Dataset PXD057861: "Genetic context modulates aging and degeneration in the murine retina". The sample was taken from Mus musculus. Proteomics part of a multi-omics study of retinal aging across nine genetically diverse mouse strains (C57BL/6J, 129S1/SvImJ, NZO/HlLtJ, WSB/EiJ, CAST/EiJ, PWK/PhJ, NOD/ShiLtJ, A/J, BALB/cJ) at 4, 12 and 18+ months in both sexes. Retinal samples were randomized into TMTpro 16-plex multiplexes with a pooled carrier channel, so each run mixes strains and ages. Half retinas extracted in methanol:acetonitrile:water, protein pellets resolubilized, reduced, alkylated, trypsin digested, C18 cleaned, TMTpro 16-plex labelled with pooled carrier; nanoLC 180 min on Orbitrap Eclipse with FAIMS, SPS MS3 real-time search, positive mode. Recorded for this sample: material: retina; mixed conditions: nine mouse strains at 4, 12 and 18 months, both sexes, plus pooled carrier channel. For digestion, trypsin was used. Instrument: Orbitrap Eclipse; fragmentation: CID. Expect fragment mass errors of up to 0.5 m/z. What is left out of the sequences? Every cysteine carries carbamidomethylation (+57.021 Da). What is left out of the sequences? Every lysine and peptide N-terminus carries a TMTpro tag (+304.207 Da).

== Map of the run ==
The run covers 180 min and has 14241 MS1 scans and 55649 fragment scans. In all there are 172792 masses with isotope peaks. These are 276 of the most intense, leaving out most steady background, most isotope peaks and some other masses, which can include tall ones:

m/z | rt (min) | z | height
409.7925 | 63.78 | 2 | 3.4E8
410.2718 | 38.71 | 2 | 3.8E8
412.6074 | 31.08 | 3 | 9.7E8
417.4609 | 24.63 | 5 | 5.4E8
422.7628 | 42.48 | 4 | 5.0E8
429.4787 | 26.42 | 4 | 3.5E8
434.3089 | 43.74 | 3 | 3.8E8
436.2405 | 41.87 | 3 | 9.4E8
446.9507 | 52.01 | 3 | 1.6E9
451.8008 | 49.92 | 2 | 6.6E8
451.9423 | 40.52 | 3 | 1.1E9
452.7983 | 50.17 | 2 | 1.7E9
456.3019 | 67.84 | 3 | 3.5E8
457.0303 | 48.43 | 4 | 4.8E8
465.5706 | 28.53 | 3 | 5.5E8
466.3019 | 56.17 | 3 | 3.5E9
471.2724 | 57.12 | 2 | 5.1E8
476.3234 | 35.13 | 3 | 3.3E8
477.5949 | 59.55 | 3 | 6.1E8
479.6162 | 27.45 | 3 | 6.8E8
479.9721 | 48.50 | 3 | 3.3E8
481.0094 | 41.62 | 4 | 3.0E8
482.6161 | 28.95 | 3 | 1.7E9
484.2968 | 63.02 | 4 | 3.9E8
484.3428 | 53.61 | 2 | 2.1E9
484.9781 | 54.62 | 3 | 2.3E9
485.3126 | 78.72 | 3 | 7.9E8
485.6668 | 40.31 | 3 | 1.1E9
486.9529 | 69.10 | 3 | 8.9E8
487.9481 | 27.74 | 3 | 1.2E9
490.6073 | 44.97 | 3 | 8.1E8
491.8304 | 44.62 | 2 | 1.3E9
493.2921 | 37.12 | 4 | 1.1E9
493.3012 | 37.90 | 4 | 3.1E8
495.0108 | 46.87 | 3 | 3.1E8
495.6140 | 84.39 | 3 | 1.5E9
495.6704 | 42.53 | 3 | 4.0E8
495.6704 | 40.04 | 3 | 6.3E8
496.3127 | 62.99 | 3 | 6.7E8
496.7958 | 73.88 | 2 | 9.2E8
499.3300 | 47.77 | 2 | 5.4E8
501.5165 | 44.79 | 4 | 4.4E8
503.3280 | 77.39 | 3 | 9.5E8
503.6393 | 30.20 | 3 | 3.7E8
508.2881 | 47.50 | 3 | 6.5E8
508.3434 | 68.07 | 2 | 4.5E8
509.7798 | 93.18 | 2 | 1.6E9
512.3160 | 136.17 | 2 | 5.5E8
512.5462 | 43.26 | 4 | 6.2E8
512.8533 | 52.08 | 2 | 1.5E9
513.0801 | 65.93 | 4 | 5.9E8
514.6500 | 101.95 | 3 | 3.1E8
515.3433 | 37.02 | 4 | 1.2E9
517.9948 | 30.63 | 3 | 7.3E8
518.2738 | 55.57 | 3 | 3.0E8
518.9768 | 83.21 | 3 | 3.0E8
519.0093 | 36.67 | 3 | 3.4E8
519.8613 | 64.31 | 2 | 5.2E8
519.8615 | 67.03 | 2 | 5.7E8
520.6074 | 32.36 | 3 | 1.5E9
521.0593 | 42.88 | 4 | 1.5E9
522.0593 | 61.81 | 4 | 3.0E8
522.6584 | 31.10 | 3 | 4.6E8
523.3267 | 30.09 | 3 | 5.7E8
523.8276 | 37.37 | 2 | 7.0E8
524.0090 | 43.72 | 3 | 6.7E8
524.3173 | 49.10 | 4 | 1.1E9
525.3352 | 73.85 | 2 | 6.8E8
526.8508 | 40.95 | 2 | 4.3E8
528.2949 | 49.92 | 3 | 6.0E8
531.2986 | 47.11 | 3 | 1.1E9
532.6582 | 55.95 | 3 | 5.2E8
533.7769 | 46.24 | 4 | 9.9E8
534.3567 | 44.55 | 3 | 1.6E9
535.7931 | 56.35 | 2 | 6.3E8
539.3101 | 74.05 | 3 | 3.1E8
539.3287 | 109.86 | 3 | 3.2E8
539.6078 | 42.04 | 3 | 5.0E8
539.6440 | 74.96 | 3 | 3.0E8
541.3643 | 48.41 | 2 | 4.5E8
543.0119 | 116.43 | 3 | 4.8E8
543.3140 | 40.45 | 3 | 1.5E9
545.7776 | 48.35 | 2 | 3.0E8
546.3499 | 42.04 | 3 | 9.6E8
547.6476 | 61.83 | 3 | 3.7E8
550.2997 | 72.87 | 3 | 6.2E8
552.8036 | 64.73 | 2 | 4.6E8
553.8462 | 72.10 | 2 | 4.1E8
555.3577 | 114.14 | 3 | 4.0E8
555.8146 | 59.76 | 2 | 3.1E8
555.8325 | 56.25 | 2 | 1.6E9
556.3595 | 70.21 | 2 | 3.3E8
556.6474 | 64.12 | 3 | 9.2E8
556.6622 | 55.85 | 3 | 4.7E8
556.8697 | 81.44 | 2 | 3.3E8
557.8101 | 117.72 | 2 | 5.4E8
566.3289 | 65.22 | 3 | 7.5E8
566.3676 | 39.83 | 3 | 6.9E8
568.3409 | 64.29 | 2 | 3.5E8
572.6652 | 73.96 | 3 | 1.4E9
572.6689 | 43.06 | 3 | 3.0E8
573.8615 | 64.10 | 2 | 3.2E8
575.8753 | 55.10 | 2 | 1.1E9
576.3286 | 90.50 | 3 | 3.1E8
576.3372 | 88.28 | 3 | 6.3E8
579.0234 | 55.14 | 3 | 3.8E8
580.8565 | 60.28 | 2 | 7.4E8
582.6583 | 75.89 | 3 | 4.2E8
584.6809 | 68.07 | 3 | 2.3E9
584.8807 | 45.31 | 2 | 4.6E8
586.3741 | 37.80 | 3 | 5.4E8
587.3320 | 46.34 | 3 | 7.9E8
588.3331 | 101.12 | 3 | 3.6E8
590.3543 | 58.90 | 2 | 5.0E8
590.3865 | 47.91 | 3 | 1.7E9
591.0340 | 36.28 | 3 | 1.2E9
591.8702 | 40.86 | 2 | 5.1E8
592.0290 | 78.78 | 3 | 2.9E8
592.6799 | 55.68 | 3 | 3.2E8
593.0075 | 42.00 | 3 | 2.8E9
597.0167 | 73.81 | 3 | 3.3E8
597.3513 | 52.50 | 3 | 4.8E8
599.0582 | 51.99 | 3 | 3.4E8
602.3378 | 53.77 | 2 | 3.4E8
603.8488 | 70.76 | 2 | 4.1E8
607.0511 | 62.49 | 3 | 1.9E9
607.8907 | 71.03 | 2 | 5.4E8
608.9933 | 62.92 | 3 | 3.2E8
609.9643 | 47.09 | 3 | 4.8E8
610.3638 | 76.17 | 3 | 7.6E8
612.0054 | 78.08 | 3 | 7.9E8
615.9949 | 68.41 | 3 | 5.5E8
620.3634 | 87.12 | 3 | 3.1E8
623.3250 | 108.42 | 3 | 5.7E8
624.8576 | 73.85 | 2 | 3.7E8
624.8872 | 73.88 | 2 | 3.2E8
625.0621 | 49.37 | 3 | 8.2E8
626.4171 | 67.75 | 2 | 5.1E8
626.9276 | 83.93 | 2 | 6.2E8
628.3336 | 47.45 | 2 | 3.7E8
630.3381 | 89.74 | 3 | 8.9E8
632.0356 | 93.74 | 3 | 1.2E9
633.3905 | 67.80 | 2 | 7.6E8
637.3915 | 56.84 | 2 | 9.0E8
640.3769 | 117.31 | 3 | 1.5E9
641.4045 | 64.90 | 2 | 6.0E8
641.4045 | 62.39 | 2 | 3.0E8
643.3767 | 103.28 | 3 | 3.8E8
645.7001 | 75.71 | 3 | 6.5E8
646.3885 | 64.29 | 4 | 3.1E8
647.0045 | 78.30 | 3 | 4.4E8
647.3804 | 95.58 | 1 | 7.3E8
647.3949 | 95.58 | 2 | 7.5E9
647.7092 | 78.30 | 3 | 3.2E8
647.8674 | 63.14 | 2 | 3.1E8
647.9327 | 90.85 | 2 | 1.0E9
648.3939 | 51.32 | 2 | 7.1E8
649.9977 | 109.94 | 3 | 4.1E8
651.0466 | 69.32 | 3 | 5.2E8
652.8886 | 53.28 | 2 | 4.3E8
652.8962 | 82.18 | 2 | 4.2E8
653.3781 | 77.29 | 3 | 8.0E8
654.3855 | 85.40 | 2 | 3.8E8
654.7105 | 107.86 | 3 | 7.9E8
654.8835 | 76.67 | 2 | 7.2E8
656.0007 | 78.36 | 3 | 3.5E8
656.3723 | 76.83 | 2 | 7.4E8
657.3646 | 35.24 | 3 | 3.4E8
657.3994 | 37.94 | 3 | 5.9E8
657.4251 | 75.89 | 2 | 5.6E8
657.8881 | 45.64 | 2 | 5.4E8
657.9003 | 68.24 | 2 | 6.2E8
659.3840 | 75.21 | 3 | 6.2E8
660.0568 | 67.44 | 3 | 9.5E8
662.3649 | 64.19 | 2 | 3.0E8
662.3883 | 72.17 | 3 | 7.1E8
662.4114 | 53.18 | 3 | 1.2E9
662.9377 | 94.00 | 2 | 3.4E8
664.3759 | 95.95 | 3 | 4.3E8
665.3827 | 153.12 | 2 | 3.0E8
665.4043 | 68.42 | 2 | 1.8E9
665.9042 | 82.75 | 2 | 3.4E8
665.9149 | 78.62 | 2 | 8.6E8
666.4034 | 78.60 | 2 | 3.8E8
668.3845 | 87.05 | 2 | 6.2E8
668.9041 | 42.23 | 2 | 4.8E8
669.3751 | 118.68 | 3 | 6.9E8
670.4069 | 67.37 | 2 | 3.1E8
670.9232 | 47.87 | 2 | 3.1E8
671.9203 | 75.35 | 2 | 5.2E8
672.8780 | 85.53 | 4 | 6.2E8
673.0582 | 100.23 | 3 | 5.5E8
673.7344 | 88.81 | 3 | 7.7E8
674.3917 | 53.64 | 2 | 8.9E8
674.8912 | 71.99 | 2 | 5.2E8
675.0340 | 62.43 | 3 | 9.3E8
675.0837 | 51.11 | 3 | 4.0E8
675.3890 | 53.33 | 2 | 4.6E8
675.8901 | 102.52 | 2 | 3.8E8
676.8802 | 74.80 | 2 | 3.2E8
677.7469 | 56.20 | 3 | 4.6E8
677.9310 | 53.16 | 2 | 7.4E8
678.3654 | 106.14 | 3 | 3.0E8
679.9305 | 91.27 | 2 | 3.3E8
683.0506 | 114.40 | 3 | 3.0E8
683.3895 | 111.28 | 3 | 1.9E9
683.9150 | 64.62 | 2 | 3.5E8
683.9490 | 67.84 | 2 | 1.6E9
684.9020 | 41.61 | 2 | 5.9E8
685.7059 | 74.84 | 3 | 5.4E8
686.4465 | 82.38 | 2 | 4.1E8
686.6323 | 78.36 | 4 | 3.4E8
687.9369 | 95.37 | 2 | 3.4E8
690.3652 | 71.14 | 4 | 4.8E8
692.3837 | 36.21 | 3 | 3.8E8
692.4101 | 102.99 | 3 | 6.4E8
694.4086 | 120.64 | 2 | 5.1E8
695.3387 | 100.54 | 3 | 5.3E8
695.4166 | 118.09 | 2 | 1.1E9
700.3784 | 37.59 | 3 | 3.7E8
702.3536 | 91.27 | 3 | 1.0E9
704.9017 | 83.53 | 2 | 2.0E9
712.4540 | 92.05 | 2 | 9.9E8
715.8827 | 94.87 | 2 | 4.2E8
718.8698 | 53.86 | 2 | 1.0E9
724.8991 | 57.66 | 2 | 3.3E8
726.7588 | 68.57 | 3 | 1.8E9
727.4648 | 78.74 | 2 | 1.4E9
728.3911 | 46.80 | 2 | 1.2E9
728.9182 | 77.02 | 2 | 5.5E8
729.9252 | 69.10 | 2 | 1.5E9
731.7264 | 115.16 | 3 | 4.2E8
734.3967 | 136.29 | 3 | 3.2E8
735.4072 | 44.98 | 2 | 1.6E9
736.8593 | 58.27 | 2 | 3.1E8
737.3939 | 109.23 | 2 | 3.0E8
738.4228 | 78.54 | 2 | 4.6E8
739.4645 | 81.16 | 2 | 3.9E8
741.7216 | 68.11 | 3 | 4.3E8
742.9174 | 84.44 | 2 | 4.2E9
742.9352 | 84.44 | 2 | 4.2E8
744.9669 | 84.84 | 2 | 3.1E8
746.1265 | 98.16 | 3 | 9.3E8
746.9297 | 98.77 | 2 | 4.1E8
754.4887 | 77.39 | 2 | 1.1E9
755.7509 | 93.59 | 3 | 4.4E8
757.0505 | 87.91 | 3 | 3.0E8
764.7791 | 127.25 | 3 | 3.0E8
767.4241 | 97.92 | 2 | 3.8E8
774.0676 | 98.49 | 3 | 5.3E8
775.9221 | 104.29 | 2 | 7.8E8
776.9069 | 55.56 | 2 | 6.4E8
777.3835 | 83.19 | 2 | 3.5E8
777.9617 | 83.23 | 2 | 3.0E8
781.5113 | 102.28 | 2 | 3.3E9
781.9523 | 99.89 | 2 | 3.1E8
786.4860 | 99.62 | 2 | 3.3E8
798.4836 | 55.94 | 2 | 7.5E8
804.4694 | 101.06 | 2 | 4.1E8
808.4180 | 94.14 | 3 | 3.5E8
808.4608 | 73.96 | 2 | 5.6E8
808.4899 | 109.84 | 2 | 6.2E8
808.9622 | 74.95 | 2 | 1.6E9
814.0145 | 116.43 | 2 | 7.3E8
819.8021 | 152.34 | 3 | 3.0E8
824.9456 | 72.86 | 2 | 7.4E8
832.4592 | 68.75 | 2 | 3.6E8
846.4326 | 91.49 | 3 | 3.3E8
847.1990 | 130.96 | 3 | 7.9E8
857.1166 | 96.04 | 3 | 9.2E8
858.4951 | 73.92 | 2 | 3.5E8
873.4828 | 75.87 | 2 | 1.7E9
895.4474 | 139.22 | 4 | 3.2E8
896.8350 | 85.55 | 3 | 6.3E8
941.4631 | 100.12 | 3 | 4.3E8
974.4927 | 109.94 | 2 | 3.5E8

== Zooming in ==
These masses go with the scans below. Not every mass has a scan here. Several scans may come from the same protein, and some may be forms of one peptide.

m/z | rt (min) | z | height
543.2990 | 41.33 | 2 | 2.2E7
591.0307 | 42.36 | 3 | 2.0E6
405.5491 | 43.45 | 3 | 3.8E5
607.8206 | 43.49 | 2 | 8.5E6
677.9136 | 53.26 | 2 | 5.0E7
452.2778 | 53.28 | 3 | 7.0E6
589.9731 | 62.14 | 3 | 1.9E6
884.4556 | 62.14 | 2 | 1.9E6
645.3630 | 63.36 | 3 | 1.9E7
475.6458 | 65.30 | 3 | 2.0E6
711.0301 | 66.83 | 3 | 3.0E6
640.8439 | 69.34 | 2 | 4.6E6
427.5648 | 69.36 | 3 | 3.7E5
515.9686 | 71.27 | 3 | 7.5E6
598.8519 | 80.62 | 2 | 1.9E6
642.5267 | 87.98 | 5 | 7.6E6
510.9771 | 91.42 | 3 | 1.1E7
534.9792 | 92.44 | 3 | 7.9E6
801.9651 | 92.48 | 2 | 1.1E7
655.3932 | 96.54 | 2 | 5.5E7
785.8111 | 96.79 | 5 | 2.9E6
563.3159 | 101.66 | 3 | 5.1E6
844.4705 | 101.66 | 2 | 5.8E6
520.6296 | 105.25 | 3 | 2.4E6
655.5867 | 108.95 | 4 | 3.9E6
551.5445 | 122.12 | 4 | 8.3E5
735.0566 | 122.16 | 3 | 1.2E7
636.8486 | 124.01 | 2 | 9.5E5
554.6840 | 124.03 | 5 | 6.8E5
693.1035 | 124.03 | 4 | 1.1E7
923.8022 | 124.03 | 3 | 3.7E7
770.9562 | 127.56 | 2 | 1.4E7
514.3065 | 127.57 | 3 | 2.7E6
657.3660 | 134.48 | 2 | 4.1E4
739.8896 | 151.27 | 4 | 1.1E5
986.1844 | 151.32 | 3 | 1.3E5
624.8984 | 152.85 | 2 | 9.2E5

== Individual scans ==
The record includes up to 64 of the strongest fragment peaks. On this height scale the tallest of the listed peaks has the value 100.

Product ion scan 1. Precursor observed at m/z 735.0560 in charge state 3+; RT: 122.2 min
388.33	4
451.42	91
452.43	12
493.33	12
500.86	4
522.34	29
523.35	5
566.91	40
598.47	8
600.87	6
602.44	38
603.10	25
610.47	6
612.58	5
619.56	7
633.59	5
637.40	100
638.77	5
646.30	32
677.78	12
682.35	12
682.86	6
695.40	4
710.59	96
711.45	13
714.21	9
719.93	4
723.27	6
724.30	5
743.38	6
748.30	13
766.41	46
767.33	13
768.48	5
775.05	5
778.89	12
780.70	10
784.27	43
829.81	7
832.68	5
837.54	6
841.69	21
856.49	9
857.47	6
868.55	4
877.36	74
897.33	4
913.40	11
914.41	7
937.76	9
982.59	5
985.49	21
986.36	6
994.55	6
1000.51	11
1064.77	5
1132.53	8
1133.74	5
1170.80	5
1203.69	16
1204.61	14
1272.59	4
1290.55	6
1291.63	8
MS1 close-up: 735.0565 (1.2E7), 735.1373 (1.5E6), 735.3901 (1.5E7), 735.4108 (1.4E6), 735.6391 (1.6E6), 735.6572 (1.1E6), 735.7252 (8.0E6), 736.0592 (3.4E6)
Match: GYAFIEFASFEDAK (confidence 99%)
Source protein: Nucleolin (Ncl, P09405)
Fragment annotation: 451.42 y(1)+, 522.34 y(2)+, 637.40 y(3)+, 766.41 y(4)+, 913.40 y(5)+, 1000.51 y(6)+, 500.86 y(6)++, 743.38 b(4)+, 856.49 b(5)+, 985.49 b(6)+, 493.33 b(6)++, 1132.53 b(7)+, 566.91 b(7)++, 1203.69 b(8)+, 602.44 b(8)++, 1290.55 b(9)+, 646.30 b(9)++, 784.27 b(11)++, 841.69 b(12)++, 877.36 b(13)++, 982.59 y(6)-H2O+, 710.59 b(10)-H2O++, 452.43 y(1)+ isotope, 523.35 y(2)+ isotope, 767.33 y(4)+ isotope, 857.47 b(5)+ isotope, 914.41 y(5)+ isotope, 986.36 b(6)+ isotope, 1204.61 b(8)+ isotope

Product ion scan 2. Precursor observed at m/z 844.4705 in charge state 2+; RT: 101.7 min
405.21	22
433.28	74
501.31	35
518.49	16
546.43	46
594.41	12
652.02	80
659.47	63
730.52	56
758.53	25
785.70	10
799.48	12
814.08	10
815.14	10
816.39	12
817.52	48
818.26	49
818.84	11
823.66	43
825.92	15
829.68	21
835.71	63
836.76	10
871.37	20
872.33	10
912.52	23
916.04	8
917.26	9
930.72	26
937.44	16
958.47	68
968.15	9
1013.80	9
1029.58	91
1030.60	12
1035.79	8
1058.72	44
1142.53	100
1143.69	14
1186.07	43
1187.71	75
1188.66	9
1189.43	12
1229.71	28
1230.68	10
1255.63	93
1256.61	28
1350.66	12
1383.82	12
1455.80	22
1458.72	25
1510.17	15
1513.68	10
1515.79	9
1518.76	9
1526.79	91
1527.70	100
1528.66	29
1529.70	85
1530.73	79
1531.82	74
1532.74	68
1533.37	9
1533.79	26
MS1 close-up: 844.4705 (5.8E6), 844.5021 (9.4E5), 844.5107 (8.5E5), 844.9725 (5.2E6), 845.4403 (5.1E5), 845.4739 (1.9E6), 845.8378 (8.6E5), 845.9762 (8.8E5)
Match: QILASLQEYYR (confidence 99%)
Source protein: Interphotoreceptor matrix proteoglycan 1 (Impg1, Q8R1W8)
Fragment annotation: 501.31 y(3)+, 871.37 y(6)+, 958.47 y(7)+, 1029.58 y(8)+, 1142.53 y(9)+, 1255.63 y(10)+, 433.28 b(1)+, 546.43 b(2)+, 659.47 b(3)+, 730.52 b(4)+, 817.52 b(5)+, 930.72 b(6)+, 1058.72 b(7)+, 1187.71 b(8)+, 1350.66 b(9)+, 799.48 b(5)-H2O+, 912.52 b(6)-H2O+, 405.21 a(1)+, 518.49 a(2)+, 835.71 p-H2O++, 872.33 y(6)+ isotope, 1030.60 y(8)+ isotope, 1143.69 y(9)+ isotope, 1188.66 b(8)+ isotope, 1256.61 y(10)+ isotope

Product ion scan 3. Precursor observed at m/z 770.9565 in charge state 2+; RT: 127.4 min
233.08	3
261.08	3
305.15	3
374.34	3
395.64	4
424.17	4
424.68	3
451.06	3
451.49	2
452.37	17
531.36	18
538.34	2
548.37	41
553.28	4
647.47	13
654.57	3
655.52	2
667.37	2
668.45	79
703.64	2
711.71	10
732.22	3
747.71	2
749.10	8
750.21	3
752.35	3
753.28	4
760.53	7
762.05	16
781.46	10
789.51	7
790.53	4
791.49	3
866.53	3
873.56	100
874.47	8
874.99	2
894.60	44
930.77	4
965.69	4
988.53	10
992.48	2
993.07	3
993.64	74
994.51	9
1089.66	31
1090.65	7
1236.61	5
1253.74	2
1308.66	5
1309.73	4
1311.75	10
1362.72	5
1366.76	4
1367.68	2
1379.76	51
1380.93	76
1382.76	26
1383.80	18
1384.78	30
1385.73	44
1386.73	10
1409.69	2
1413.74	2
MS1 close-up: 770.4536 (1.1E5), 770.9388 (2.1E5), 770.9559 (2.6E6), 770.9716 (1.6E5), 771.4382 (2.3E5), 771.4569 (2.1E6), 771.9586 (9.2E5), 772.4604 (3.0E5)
Match: FTDLLVPYLR (confidence 99%)
Source protein: Interphotoreceptor matrix proteoglycan 1 (Impg1, Q8R1W8)
Fragment annotation: 548.37 y(4)+, 647.47 y(5)+, 760.53 y(6)+, 873.56 y(7)+, 988.53 y(8)+, 1089.66 y(9)+, 452.37 b(1)+, 553.28 b(2)+, 668.45 b(3)+, 781.46 b(4)+, 894.60 b(5)+, 993.64 b(6)+, 1090.65 b(7)+, 1253.74 b(8)+, 1366.76 b(9)+, 531.36 y(4)-NH3+, 866.53 a(5)+, 965.69 a(6)+, 762.05 p-H2O++, 874.47 y(7)+ isotope, 994.51 b(6)+ isotope, 1367.68 b(9)+ isotope

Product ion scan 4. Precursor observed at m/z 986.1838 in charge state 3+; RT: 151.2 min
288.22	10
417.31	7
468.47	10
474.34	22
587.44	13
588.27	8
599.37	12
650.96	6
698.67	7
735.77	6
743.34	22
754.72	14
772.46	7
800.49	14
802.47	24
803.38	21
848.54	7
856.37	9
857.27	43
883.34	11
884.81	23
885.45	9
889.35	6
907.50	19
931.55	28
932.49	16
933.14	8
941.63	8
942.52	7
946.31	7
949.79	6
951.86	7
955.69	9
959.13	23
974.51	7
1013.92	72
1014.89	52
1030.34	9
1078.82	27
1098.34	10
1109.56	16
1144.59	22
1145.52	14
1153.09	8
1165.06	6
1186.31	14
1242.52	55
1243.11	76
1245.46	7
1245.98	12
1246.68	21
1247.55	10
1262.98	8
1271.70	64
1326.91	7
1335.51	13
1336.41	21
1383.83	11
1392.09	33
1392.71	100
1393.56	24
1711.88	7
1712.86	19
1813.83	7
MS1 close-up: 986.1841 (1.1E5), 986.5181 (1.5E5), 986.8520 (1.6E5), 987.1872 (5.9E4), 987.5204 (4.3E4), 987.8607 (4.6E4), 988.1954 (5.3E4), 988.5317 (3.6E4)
Match: YSSQLSQVQCLITNVESQLGEIR (confidence 99%)
Source protein: Keratin, type I cuticular Ha1 (Krt31, Q61765) (or a close relative), a common contaminant
Fragment annotation: 288.22 y(2)+, 417.31 y(3)+, 474.34 y(4)+, 587.44 y(5)+, 802.47 y(7)+, 931.55 y(8)+, 1030.34 y(9)+, 1144.59 y(10)+, 468.47 b(1)+, 883.34 b(5)+, 599.37 b(8)++, 1711.88 b(12)+, 856.37 b(12)++, 1013.92 b(15)++, 1242.52 b(19)++, 1335.51 b(21)++, 1392.09 b(22)++, 932.49 y(8)+ isotope, 1145.52 y(10)+ isotope

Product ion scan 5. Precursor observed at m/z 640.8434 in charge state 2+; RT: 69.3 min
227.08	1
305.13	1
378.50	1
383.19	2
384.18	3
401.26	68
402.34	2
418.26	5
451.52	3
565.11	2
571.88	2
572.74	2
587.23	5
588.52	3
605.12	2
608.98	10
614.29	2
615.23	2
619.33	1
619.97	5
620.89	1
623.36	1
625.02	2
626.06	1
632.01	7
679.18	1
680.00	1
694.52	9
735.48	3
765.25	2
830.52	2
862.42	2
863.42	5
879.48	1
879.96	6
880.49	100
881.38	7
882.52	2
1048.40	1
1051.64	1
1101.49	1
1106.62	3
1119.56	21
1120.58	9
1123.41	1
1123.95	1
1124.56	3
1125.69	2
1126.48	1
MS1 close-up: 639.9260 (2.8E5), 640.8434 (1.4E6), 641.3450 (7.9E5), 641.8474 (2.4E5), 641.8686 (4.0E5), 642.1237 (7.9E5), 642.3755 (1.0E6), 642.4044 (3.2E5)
Match: LFEADPER (confidence 99%)
Source protein: Glucose-6-phosphate isomerase (Gpi, P06745)
Fragment annotation: 401.26 y(3)+, 587.23 y(5)+, 863.42 y(7)+, 418.26 b(1)+, 694.52 b(3)+, 880.49 b(5)+, 1106.62 b(7)+, 384.18 y(3)-NH3+, 632.01 p-H2O++, 402.34 y(3)+ isotope, 881.38 b(5)+ isotope

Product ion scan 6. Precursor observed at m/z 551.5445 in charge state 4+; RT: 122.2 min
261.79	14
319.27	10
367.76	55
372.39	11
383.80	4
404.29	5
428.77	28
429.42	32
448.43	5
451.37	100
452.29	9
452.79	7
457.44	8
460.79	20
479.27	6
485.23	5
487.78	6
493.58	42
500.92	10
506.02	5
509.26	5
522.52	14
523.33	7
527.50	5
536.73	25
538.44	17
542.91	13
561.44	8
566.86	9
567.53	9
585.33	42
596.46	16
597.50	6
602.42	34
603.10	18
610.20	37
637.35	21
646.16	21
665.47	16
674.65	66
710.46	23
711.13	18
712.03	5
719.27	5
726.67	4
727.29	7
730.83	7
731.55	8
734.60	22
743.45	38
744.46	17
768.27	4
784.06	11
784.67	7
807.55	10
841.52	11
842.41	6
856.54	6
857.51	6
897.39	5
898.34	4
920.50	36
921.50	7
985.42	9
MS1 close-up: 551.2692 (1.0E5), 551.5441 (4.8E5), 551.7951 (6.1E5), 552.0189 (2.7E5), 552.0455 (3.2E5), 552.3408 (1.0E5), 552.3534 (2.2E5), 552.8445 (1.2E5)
Same neutral mass as scan 1, at another charge and at about the same time. The peaks in common include that scan's b(8)++, b(9)++, b(11)++, b(12)++, y(1)+, y(2)+, y(3)+ and y(6)++.
Match: GYAFIEFASFEDAK (confidence 99%)
Source protein: Nucleolin (Ncl, P09405)
Fragment annotation: 451.37 y(1)+, 522.52 y(2)+, 261.79 y(2)++, 637.35 y(3)+, 319.27 y(3)++, 383.80 y(4)++, 457.44 y(5)++, 500.92 y(6)++, 536.73 y(7)++, 610.20 y(8)++, 674.65 y(9)++, 730.83 y(10)++, 596.46 b(3)+, 743.45 b(4)+, 856.54 b(5)+, 985.42 b(6)+, 566.86 b(7)++, 602.42 b(8)++, 646.16 b(9)++, 784.06 b(11)++, 841.52 b(12)++, 665.47 y(9)-H2O++, 710.46 b(10)-H2O++, 452.29 y(1)+ isotope, 597.50 b(3)+ isotope, 744.46 b(4)+ isotope

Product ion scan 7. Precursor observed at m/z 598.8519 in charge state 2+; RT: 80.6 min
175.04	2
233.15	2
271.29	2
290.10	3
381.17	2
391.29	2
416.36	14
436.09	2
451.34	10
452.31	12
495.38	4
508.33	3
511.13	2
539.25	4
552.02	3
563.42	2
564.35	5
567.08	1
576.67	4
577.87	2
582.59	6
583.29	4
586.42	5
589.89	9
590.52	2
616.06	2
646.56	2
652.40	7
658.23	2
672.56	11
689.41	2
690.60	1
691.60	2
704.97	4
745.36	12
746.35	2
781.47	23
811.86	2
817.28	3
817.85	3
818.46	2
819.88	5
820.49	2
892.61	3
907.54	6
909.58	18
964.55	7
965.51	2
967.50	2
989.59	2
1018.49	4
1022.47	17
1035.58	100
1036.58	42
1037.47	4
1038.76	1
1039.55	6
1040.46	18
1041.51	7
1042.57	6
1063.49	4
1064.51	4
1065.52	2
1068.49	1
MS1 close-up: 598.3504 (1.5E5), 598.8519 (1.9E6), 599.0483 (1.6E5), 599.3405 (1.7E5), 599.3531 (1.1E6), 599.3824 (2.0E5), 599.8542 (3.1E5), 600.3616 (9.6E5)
Match: FSLEQLR (confidence 98%)
Source protein: Membrane-associated progesterone receptor component 2 (Pgrmc2, Q80UU9)
Fragment annotation: 175.04 y(1)+, 416.36 y(3)+, 745.36 y(6)+, 452.31 b(1)+, 539.25 b(2)+, 652.40 b(3)+, 781.47 b(4)+, 909.58 b(5)+, 1022.47 b(6)+, 892.61 b(5)-NH3+, 589.89 p-H2O++, 746.35 y(6)+ isotope

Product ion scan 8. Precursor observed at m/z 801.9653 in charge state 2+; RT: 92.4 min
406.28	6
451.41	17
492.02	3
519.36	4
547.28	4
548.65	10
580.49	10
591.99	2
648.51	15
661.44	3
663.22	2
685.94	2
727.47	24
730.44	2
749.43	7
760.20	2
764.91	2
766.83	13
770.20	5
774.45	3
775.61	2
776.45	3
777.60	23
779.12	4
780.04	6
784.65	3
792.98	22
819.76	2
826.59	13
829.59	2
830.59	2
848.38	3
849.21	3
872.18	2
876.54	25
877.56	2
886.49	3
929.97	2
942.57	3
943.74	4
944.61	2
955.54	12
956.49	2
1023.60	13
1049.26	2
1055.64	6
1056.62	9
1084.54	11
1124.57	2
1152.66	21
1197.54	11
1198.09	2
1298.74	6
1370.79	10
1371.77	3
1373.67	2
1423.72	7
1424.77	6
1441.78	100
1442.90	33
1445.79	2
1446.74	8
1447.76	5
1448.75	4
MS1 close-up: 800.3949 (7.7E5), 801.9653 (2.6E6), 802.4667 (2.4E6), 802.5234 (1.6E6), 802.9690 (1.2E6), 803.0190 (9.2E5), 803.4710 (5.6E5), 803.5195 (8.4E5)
Match: TLEEVFEK (confidence 99%)
Source protein: Nucleolin (Ncl, P09405)
Fragment annotation: 451.41 y(1)+, 580.49 y(2)+, 727.47 y(3)+, 826.59 y(4)+, 955.54 y(5)+, 1084.54 y(6)+, 1197.54 y(7)+, 406.28 b(1)+, 519.36 b(2)+, 648.51 b(3)+, 777.60 b(4)+, 876.54 b(5)+, 1023.60 b(6)+, 1152.66 b(7)+, 749.43 a(4)+, 792.98 p-H2O++, 877.56 b(5)+ isotope, 956.49 y(5)+ isotope

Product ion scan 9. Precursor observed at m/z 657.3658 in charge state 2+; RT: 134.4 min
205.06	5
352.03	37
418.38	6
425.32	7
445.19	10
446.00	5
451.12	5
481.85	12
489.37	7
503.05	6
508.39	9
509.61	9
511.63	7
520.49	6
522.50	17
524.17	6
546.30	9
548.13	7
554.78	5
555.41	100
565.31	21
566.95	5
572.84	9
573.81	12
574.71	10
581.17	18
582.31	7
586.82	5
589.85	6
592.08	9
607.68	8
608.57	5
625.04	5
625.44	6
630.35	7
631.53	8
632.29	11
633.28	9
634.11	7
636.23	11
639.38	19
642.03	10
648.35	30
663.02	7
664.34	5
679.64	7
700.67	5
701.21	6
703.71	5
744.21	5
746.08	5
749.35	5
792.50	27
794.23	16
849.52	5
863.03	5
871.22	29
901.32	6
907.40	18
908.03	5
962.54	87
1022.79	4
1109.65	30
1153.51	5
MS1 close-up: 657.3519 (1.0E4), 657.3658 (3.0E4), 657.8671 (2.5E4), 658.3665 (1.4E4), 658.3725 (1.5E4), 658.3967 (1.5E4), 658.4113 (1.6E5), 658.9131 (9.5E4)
Match: IFVQGIM(ox)W (confidence 99%)
Source protein: Glucose-6-phosphate isomerase (Gpi, P06745)
Fragment annotation: 205.06 y(1)+, 352.03 y(2)+, 749.35 y(6)+, 418.38 b(1)+, 565.31 b(2)+, 664.34 b(3)+, 792.50 b(4)+, 849.52 b(5)+, 962.54 b(6)+, 1109.65 b(7)+, 632.29 y(5)-H2O+, 648.35 p-H2O++

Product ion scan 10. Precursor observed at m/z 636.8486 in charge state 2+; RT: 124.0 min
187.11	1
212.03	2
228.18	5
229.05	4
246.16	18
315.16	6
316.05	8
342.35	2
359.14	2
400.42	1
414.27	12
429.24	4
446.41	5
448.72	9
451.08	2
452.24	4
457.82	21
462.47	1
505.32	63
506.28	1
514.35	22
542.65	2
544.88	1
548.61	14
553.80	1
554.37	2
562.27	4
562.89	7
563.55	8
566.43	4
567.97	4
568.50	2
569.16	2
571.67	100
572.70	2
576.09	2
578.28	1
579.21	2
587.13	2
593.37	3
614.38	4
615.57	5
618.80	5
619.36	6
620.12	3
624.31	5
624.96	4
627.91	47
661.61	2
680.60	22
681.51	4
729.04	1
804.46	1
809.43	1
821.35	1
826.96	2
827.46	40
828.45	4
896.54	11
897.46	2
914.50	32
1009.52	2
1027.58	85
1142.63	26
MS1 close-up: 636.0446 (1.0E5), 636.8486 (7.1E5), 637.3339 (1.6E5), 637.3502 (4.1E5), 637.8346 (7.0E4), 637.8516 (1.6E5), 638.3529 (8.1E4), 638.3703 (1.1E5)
Match: FNNFSLNL (confidence 99%)
Source protein: Glucose-6-phosphate isomerase (Gpi, P06745)
Fragment annotation: 246.16 y(2)+, 359.14 y(3)+, 446.41 y(4)+, 593.37 y(5)+, 452.24 b(1)+, 566.43 b(2)+, 827.46 b(4)+, 914.50 b(5)+, 1027.58 b(6)+, 228.18 y(2)-H2O+, 429.24 y(4)-NH3+, 809.43 b(4)-H2O+, 896.54 b(5)-H2O+, 1009.52 b(6)-H2O+, 627.91 p-H2O++, 828.45 b(4)+ isotope

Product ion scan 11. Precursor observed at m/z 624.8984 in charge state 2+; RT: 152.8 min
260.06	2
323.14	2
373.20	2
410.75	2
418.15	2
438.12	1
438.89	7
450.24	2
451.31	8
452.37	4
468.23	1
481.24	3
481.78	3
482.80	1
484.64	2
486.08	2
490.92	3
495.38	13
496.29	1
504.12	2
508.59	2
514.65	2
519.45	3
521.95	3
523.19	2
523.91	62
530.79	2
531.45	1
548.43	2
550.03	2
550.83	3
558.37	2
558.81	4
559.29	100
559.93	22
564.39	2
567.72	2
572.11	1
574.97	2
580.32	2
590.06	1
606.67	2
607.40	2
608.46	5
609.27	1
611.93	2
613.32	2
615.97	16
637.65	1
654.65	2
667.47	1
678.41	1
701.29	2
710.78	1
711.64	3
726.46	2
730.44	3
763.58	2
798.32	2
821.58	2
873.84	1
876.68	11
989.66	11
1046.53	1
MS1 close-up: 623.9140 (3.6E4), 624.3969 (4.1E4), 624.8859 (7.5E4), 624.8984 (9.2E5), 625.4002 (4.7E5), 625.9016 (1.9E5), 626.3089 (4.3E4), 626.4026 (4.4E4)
Match: LTPFILGAL (confidence 90%)
Source protein: Glucose-6-phosphate isomerase (Gpi, P06745)
Fragment annotation: 373.20 y(4)+, 730.44 y(7)+, 519.45 b(2)+, 763.58 b(4)+, 876.68 b(5)+, 989.66 b(6)+, 615.97 p-H2O++

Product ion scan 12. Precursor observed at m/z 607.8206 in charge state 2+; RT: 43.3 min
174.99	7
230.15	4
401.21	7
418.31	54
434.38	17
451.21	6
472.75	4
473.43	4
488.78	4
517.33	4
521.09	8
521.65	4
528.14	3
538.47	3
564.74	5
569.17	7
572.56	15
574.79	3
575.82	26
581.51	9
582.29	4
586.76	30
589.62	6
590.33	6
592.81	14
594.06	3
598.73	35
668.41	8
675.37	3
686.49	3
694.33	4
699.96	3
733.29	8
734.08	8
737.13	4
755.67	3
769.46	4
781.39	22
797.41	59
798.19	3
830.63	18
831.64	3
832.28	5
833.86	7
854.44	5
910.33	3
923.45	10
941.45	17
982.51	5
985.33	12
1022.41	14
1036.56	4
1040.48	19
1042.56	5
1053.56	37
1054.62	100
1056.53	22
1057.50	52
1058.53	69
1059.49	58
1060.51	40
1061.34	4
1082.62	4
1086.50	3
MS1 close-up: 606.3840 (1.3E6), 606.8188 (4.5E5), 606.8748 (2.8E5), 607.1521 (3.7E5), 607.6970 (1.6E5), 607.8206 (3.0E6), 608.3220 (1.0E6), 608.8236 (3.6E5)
Match: ESFEGSVR (confidence 99%)
Source protein: Nucleolin (Ncl, P09405)
Fragment annotation: 174.99 y(1)+, 418.31 y(4)+, 694.33 y(6)+, 781.39 y(7)+, 434.38 b(1)+, 668.41 b(3)+, 797.41 b(4)+, 854.44 b(5)+, 941.45 b(6)+, 1040.48 b(7)+, 401.21 y(4)-NH3+, 923.45 b(6)-H2O+, 1022.41 b(7)-H2O+, 598.73 p-H2O++

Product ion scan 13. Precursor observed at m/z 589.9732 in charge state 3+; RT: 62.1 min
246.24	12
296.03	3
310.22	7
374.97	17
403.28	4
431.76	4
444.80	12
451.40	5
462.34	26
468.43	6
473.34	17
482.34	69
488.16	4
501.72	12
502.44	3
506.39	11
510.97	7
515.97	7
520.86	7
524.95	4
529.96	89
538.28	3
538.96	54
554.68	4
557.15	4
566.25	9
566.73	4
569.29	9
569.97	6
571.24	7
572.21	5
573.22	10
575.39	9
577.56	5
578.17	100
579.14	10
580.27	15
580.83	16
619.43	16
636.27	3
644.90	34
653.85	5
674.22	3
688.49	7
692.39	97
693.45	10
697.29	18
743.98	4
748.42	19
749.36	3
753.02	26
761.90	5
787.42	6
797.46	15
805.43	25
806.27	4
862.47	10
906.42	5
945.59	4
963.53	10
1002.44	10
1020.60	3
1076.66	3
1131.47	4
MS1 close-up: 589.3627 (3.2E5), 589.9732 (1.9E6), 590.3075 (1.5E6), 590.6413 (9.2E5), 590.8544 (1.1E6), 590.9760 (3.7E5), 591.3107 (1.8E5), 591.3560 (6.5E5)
Match: NSLENTLTESEAR (confidence 99%)
Source protein: Keratin, type I cuticular Ha1 (Krt31, Q61765) (or a close relative), a common contaminant
Fragment annotation: 246.24 y(2)+, 462.34 y(4)+, 692.39 y(6)+, 805.43 y(7)+, 403.28 y(7)++, 906.42 y(8)+, 1020.60 y(9)+, 510.97 y(9)++, 575.39 y(10)++, 506.39 b(2)+, 619.43 b(3)+, 748.42 b(4)+, 374.97 b(4)++, 862.47 b(5)+, 963.53 b(6)+, 482.34 b(6)++, 1076.66 b(7)+, 538.96 b(7)++, 653.85 b(9)++, 697.29 b(10)++, 761.90 b(11)++, 797.46 b(12)++, 573.22 y(5)-H2O+, 787.42 y(7)-H2O+, 444.80 y(8)-H2O++, 945.59 b(6)-H2O+, 473.34 b(6)-H2O++, 529.96 b(7)-H2O++, 644.90 b(9)-H2O++, 688.49 b(10)-H2O++, 753.02 b(11)-H2O++, 693.45 y(6)+ isotope, 749.36 b(4)+ isotope, 806.27 y(7)+ isotope

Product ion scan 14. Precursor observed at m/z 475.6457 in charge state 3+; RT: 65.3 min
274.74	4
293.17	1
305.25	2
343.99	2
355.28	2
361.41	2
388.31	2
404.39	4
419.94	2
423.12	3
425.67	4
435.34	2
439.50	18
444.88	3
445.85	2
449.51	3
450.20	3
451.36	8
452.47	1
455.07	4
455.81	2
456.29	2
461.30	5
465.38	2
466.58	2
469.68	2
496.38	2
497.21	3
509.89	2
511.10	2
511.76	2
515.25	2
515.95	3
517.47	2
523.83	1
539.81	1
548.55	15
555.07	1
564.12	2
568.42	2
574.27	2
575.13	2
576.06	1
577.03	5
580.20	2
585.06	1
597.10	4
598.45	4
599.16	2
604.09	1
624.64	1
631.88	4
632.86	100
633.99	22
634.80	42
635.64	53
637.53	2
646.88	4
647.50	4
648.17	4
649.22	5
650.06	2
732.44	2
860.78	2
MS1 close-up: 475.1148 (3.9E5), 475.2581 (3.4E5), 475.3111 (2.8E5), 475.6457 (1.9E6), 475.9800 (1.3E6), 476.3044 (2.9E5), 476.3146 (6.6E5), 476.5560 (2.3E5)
Match: VLGFRPK (confidence 90%)
Source protein: Interphotoreceptor matrix proteoglycan 1 (Impg1, Q8R1W8)
Fragment annotation: 451.36 y(1)+, 548.55 y(2)+, 455.07 y(5)++, 404.39 b(1)+, 517.47 b(2)+, 439.50 b(5)++, 452.47 y(1)+ isotope

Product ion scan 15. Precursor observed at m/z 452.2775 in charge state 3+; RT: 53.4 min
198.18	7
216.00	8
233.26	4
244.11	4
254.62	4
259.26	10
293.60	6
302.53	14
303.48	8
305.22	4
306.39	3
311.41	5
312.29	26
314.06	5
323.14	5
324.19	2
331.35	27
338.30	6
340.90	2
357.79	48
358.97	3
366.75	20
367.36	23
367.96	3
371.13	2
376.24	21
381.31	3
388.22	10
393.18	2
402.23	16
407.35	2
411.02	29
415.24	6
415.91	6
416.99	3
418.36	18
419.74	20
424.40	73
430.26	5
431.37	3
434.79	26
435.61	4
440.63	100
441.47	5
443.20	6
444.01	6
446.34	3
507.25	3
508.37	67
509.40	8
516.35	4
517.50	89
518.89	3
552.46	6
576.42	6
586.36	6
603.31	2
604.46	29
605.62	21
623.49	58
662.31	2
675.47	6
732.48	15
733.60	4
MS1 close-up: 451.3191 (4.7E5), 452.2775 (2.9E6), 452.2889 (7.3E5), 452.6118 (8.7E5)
Match: LVSQDGK (confidence 98%)
Source protein: Nucleolin (Ncl, P09405)
Fragment annotation: 508.37 y(2)+, 623.49 y(3)+, 312.29 y(3)++, 376.24 y(4)++, 419.74 y(5)++, 418.36 b(1)+, 517.50 b(2)+, 259.26 b(2)++, 604.46 b(3)+, 732.48 b(4)+, 366.75 b(4)++, 424.40 b(5)++, 411.02 y(5)-H2O++, 357.79 b(4)-H2O++, 576.42 a(3)+, 509.40 y(2)+ isotope, 733.60 b(4)+ isotope

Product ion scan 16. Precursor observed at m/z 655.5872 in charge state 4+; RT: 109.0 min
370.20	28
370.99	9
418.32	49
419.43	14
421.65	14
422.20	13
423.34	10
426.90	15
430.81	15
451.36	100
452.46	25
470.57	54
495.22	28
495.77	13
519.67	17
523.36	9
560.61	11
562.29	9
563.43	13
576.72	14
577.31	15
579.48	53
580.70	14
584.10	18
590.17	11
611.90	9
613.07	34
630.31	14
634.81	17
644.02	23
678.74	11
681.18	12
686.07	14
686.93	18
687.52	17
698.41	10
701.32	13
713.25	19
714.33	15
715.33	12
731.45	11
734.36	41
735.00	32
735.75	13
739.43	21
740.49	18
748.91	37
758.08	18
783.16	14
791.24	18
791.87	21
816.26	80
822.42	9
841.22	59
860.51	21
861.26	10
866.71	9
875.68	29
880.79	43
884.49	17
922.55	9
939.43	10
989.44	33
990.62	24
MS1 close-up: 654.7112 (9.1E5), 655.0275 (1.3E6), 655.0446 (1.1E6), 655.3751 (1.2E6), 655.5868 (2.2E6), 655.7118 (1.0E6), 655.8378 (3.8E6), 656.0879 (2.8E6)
Match: IPDTEEYQDWVSLCQK (confidence 99%)
Source protein: Interphotoreceptor matrix proteoglycan 1 (Impg1, Q8R1W8)
Fragment annotation: 451.36 y(1)+, 579.48 y(2)+, 739.43 y(3)+, 470.57 y(5)++, 613.07 y(7)++, 734.36 y(9)++, 816.26 y(10)++, 880.79 y(11)++, 418.32 b(1)+, 630.31 b(3)+, 731.45 b(4)+, 860.51 b(5)+, 989.44 b(6)+, 698.41 b(9)++, 841.22 b(11)++, 884.49 b(12)++, 922.55 y(5)-NH3+, 419.43 b(1)+ isotope, 452.46 y(1)+ isotope, 990.62 b(6)+ isotope

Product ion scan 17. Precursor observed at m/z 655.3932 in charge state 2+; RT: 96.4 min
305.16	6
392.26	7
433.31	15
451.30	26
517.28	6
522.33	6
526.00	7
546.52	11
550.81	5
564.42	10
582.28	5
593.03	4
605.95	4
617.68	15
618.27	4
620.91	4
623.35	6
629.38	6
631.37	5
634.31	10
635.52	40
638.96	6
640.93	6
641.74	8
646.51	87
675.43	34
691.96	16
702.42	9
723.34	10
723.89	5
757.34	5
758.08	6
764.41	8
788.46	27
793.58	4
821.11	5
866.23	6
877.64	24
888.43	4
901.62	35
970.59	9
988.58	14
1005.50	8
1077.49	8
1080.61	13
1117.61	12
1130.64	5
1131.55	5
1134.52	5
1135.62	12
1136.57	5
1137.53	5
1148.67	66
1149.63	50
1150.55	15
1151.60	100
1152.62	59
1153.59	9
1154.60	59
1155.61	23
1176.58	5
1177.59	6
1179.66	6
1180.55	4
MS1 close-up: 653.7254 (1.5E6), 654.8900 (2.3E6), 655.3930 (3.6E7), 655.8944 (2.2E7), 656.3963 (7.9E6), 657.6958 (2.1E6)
Match: QLEILSFR (confidence 99%)
Source protein: Interphotoreceptor matrix proteoglycan 1 (Impg1, Q8R1W8)
Fragment annotation: 522.33 y(4)+, 635.52 y(5)+, 764.41 y(6)+, 877.64 y(7)+, 433.31 b(1)+, 546.52 b(2)+, 675.43 b(3)+, 788.46 b(4)+, 901.62 b(5)+, 988.58 b(6)+, 1135.62 b(7)+, 305.16 y(2)-NH3+, 392.26 y(3)-NH3+, 970.59 b(6)-H2O+, 1117.61 b(7)-H2O+, 646.51 p-H2O++, 1136.57 b(7)+ isotope

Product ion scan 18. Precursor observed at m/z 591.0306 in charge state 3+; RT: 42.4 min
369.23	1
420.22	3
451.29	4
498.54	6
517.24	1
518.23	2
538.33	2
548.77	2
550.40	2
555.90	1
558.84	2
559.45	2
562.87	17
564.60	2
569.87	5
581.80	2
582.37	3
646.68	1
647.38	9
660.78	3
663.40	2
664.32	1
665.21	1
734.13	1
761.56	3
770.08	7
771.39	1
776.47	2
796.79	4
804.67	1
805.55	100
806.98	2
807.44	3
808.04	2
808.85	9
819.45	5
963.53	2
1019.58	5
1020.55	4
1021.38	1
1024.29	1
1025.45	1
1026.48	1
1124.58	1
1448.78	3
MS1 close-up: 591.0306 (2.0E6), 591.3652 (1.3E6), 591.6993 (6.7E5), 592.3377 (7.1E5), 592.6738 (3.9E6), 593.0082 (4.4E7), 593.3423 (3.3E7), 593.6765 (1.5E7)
Match: KEEEPVK (confidence 98%)
Source protein: Heterogeneous nuclear ribonucleoprotein D0 (Hnrnpd, Q60668)
Fragment annotation: 451.29 y(1)+, 647.38 y(3)+, 776.47 y(4)+, 498.54 b(3)++, 1124.58 b(4)+, 562.87 b(4)++, 660.78 b(6)++

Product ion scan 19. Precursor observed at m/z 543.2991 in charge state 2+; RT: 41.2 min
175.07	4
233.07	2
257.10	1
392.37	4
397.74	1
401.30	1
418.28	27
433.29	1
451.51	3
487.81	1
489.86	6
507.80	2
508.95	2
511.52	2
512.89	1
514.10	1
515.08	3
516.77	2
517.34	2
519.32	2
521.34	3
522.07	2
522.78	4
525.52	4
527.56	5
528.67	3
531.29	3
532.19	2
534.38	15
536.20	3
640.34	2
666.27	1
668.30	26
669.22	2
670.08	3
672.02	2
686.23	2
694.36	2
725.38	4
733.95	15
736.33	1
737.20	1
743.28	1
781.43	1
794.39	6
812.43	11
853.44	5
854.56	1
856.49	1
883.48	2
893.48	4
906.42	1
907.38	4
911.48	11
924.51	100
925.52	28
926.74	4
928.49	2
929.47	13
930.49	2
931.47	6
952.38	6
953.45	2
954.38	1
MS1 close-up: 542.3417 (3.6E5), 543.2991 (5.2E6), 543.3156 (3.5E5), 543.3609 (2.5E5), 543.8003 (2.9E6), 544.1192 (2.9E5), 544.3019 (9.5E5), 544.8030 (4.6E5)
Relative to scan 12, the neutral mass is about 129.04 Da lighter. Shared peaks include scan 12's y(1)+, y(4)+ and y(6)+. Shifted by that mass: scan 12's b(4)+ to 668.30 (b(3)+ here), b(5)+ to 725.38 (b(4)+ here), b(6)+ to 812.43 (b(5)+ here), b(7)+ to 911.48 (b(6)+ here).
Match: SFEGSVR (confidence 95%)
Source protein: Nucleolin (Ncl, P09405) (or a close relative)
Fragment annotation: 175.07 y(1)+, 418.28 y(4)+, 694.36 y(6)+, 392.37 b(1)+, 668.30 b(3)+, 725.38 b(4)+, 812.43 b(5)+, 911.48 b(6)+, 521.34 b(2)-H2O+, 794.39 b(5)-H2O+, 893.48 b(6)-H2O+, 640.34 a(3)+, 534.38 p-H2O++, 669.22 b(3)+ isotope

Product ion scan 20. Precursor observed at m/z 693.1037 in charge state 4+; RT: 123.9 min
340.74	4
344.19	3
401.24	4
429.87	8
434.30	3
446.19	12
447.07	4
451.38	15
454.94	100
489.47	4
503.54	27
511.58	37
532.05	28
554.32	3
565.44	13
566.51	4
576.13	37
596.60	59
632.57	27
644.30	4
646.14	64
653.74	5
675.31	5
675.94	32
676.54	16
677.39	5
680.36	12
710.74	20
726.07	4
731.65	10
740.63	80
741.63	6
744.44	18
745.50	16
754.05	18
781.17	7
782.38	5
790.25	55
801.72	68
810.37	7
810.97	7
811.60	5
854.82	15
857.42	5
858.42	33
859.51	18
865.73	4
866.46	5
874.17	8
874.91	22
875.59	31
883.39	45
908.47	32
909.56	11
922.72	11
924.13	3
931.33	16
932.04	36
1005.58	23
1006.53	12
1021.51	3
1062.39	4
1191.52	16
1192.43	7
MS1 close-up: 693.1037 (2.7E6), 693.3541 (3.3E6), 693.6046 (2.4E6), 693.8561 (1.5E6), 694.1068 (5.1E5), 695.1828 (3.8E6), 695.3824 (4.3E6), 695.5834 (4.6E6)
Match: EYFGGFGEVESIELPMDNK (confidence 99%)
Source protein: Heterogeneous nuclear ribonucleoprotein D0 (Hnrnpd, Q60668)
Fragment annotation: 451.38 y(1)+, 565.44 y(2)+, 680.36 y(3)+, 340.74 y(3)++, 908.47 y(5)+, 454.94 y(5)++, 1021.51 y(6)+, 511.58 y(6)++, 632.57 y(8)++, 675.94 y(9)++, 740.63 y(10)++, 790.25 y(11)++, 854.82 y(12)++, 883.39 y(13)++, 744.44 b(3)+, 858.42 b(5)+, 1005.58 b(6)+, 1191.52 b(8)+, 646.14 b(9)++, 710.74 b(10)++, 754.05 b(11)++, 810.37 b(12)++, 874.91 b(13)++, 931.33 b(14)++, 922.72 b(14)-H2O++, 566.51 y(2)+ isotope, 859.51 b(5)+ isotope, 909.56 y(5)+ isotope, 1006.53 b(6)+ isotope, 1192.43 b(8)+ isotope

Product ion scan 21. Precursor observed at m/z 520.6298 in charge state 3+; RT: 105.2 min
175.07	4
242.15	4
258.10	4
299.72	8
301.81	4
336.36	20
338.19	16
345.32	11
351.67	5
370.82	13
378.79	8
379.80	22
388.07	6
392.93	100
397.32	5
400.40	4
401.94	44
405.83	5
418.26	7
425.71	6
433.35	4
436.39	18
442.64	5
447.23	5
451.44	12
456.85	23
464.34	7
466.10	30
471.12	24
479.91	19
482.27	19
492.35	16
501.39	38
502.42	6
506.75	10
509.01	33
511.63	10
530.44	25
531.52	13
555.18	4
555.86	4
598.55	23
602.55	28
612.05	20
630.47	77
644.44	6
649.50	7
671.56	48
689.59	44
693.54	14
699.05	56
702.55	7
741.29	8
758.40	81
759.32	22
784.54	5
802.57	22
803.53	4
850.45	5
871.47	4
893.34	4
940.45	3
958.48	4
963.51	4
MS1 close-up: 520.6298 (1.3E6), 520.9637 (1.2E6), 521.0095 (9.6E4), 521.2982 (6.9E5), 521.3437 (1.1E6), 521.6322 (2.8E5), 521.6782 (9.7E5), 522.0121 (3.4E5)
Compared with scan 2, this peptide measures about 128.06 Da lighter. The peaks in common include that scan's y(3)+, y(6)+ and y(7)+. Shifted by that mass: scan 2's b(4)+ to 602.55 (b(3)+ here), b(5)+ to 689.59 (b(4)+ here), b(6)+ to 802.57 (b(5)+ here).
Match: ILASLQEYYR (confidence 99%)
Source protein: Interphotoreceptor matrix proteoglycan 1 (Impg1, Q8R1W8)
Fragment annotation: 338.19 y(2)+, 501.39 y(3)+, 630.47 y(4)+, 758.40 y(5)+, 379.80 y(5)++, 871.47 y(6)+, 436.39 y(6)++, 958.48 y(7)+, 479.91 y(7)++, 602.55 b(3)+, 689.59 b(4)+, 345.32 b(4)++, 802.57 b(5)+, 401.94 b(5)++, 466.10 b(6)++, 530.44 b(7)++, 612.05 b(8)++, 693.54 b(9)++, 370.82 y(5)-H2O++, 671.56 b(4)-H2O+, 392.93 b(5)-H2O++, 456.85 b(6)-H2O++, 502.42 y(3)+ isotope, 759.32 y(5)+ isotope, 803.53 b(5)+ isotope

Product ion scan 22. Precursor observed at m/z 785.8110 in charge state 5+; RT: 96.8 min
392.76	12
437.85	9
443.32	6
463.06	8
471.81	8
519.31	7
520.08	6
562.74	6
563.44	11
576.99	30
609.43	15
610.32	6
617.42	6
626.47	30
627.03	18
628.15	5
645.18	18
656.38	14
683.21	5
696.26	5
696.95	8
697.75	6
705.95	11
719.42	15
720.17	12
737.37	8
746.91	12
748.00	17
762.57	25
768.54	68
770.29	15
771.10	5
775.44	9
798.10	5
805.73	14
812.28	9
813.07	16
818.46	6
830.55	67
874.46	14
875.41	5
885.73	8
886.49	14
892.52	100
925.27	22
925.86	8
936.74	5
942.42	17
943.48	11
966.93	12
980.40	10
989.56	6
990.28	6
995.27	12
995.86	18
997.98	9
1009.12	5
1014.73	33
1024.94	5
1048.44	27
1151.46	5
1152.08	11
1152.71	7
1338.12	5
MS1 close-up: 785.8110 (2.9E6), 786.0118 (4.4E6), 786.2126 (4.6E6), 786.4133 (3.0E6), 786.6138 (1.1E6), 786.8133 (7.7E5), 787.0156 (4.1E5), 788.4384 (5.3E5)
Match: VDHQTGPIVWGEPGTN(deam)GQHAFYQLIHQGTK (confidence 60%) or VDHQTGPIVWGEPGTNGQHAFYQ(deam)LIHQGTK (confidence 5%)
These differ only in where the modification sits.
Source protein: Glucose-6-phosphate isomerase (Gpi, P06745), if the peptide is right
Fragment annotation (best match): 609.43 y(3)+, 737.37 y(4)+, 874.46 y(5)+, 437.85 y(5)++, 683.21 y(15)+++, 1152.08 y(18)++, 768.54 y(18)+++, 830.55 y(20)+++, 892.52 y(21)+++, 995.27 y(24)+++, 519.31 b(2)+, 656.38 b(3)+, 392.76 b(4)++, 443.32 b(5)++, 942.42 b(6)+, 471.81 b(6)++, 1152.71 b(8)+, 576.99 b(8)++, 626.47 b(9)++, 748.00 b(11)++, 812.28 b(12)++, 997.98 b(16)++, 980.40 b(24)+++, 719.42 b(10)++ or y(4)-H2O+, 925.27 y(22)+++ or b(6)-NH3+, 610.32 y(3)+ isotope, 875.41 y(5)+ isotope, 943.48 b(6)+ isotope

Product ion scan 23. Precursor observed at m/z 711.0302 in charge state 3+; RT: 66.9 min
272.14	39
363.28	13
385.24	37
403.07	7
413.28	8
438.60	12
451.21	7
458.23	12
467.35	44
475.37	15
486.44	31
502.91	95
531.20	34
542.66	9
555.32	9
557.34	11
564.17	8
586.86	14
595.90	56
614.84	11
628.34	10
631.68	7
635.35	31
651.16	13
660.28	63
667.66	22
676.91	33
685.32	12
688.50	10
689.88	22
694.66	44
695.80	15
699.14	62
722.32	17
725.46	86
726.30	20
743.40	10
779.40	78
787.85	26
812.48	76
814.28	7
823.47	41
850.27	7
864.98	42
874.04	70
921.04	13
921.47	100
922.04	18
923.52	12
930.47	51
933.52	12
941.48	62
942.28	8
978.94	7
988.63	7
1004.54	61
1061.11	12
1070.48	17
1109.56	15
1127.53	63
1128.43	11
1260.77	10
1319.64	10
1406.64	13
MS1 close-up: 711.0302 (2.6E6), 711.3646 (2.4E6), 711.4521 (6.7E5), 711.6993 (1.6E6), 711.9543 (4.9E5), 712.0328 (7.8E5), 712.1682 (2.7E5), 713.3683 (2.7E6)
Match: GLCSGPGAGEESPAATLPR (confidence 99%)
Source protein: Membrane-associated progesterone receptor component 2 (Pgrmc2, Q80UU9)
Fragment annotation: 272.14 y(2)+, 385.24 y(3)+, 486.44 y(4)+, 557.34 y(5)+, 628.34 y(6)+, 725.46 y(7)+, 363.28 y(7)++, 812.48 y(8)+, 941.48 y(9)+, 1070.48 y(10)+, 1127.53 y(11)+, 564.17 y(11)++, 676.91 y(14)++, 475.37 b(2)+, 635.35 b(3)+, 722.32 b(4)+, 779.40 b(5)+, 933.52 b(7)+, 1004.54 b(8)+, 531.20 b(9)++, 595.90 b(10)++, 1319.64 b(11)+, 660.28 b(11)++, 1406.64 b(12)+, 787.85 b(14)++, 823.47 b(15)++, 874.04 b(16)++, 930.47 b(17)++, 978.94 b(18)++, 923.52 y(9)-H2O+, 1109.56 y(11)-H2O+, 555.32 y(11)-H2O++, 586.86 b(10)-H2O++, 743.40 b(13)-H2O++, 814.28 b(15)-H2O++, 864.98 b(16)-H2O++, 921.47 b(17)-H2O++, 726.30 y(7)+ isotope, 1128.43 y(11)+ isotope

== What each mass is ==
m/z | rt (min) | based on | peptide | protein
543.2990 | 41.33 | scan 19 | SFEGSVR | Ncl (or a close relative)
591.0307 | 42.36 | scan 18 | KEEEPVK | Hnrnpd
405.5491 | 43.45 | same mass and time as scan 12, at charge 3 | ESFEGSVR | Ncl
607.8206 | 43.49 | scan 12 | ESFEGSVR | Ncl
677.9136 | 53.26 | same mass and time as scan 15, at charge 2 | LVSQDGK | Ncl
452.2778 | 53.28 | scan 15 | LVSQDGK | Ncl
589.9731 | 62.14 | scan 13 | NSLENTLTESEAR | Krt31 (or a close relative), a contaminant
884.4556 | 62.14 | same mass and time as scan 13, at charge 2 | NSLENTLTESEAR | Krt31 (or a close relative), a contaminant
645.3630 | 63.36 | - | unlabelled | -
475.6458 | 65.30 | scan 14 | VLGFRPK | Impg1
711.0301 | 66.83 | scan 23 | GLCSGPGAGEESPAATLPR | Pgrmc2
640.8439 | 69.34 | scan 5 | LFEADPER | Gpi
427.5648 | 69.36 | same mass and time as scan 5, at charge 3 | LFEADPER | Gpi
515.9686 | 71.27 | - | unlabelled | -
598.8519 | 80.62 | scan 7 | FSLEQLR | Pgrmc2
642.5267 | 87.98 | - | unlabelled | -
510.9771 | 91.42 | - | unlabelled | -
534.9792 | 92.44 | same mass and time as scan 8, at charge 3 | TLEEVFEK | Ncl
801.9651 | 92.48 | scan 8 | TLEEVFEK | Ncl
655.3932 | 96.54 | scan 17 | QLEILSFR | Impg1
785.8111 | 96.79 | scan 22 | VDHQTGPIVWGEPGTN(deam)GQHAFYQLIHQGTK (uncertain) | Gpi, if the peptide is right
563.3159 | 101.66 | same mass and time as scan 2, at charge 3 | QILASLQEYYR | Impg1
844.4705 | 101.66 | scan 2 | QILASLQEYYR | Impg1
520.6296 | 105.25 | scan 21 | ILASLQEYYR | Impg1
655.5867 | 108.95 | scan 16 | IPDTEEYQDWVSLCQK | Impg1
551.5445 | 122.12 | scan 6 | GYAFIEFASFEDAK | Ncl
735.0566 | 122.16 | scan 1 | GYAFIEFASFEDAK | Ncl
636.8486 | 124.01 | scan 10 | FNNFSLNL | Gpi
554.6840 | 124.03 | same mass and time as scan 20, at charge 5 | EYFGGFGEVESIELPMDNK | Hnrnpd
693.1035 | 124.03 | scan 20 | EYFGGFGEVESIELPMDNK | Hnrnpd
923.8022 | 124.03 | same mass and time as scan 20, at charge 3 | EYFGGFGEVESIELPMDNK | Hnrnpd
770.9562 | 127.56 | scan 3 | FTDLLVPYLR | Impg1
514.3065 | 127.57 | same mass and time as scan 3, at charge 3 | FTDLLVPYLR | Impg1
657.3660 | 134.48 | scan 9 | IFVQGIM(ox)W | Gpi
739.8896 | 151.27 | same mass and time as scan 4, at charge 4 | YSSQLSQVQCLITNVESQLGEIR | Krt31 (or a close relative), a contaminant
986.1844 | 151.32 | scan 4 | YSSQLSQVQCLITNVESQLGEIR | Krt31 (or a close relative), a contaminant
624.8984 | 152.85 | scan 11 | LTPFILGAL | Gpi

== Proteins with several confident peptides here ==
- Scans 1, 6, 8, 12, 15 and 19: 5 peptides of Nucleolin (Ncl, P09405). These scans cover residues 423-429, 502-509, 525-538 and 587-594 of its 707 residues. 1 of the peptides could also come from a close relative.
- Scans 2, 3, 14, 16, 17 and 21: 6 peptides of Interphotoreceptor matrix proteoglycan 1 (Impg1, Q8R1W8). These scans cover residues 87-97, 116-131, 288-294, 609-618 and 626-633 of its 798 residues.
- Scans 4 and 13: 2 peptides of Keratin, type I cuticular Ha1 (Krt31, Q61765), a common contaminant. These scans cover residues 294-329 of its 416 residues. Each could also come from a close relative.
- Scans 5, 9, 10 and 11: 4 peptides of Glucose-6-phosphate isomerase (Gpi, P06745). These scans cover residues 29-44, 482-490 and 498-505 of its 558 residues. Scan 22 may belong here too.
- Scans 7 and 23: 2 peptides of Membrane-associated progesterone receptor component 2 (Pgrmc2, Q80UU9). These scans cover residues 73-91 and 97-103 of its 217 residues.
- Scans 18 and 20: 2 peptides of Heterogeneous nuclear ribonucleoprotein D0 (Hnrnpd, Q60668). These scans cover residues 200-218 and 231-237 of its 355 residues.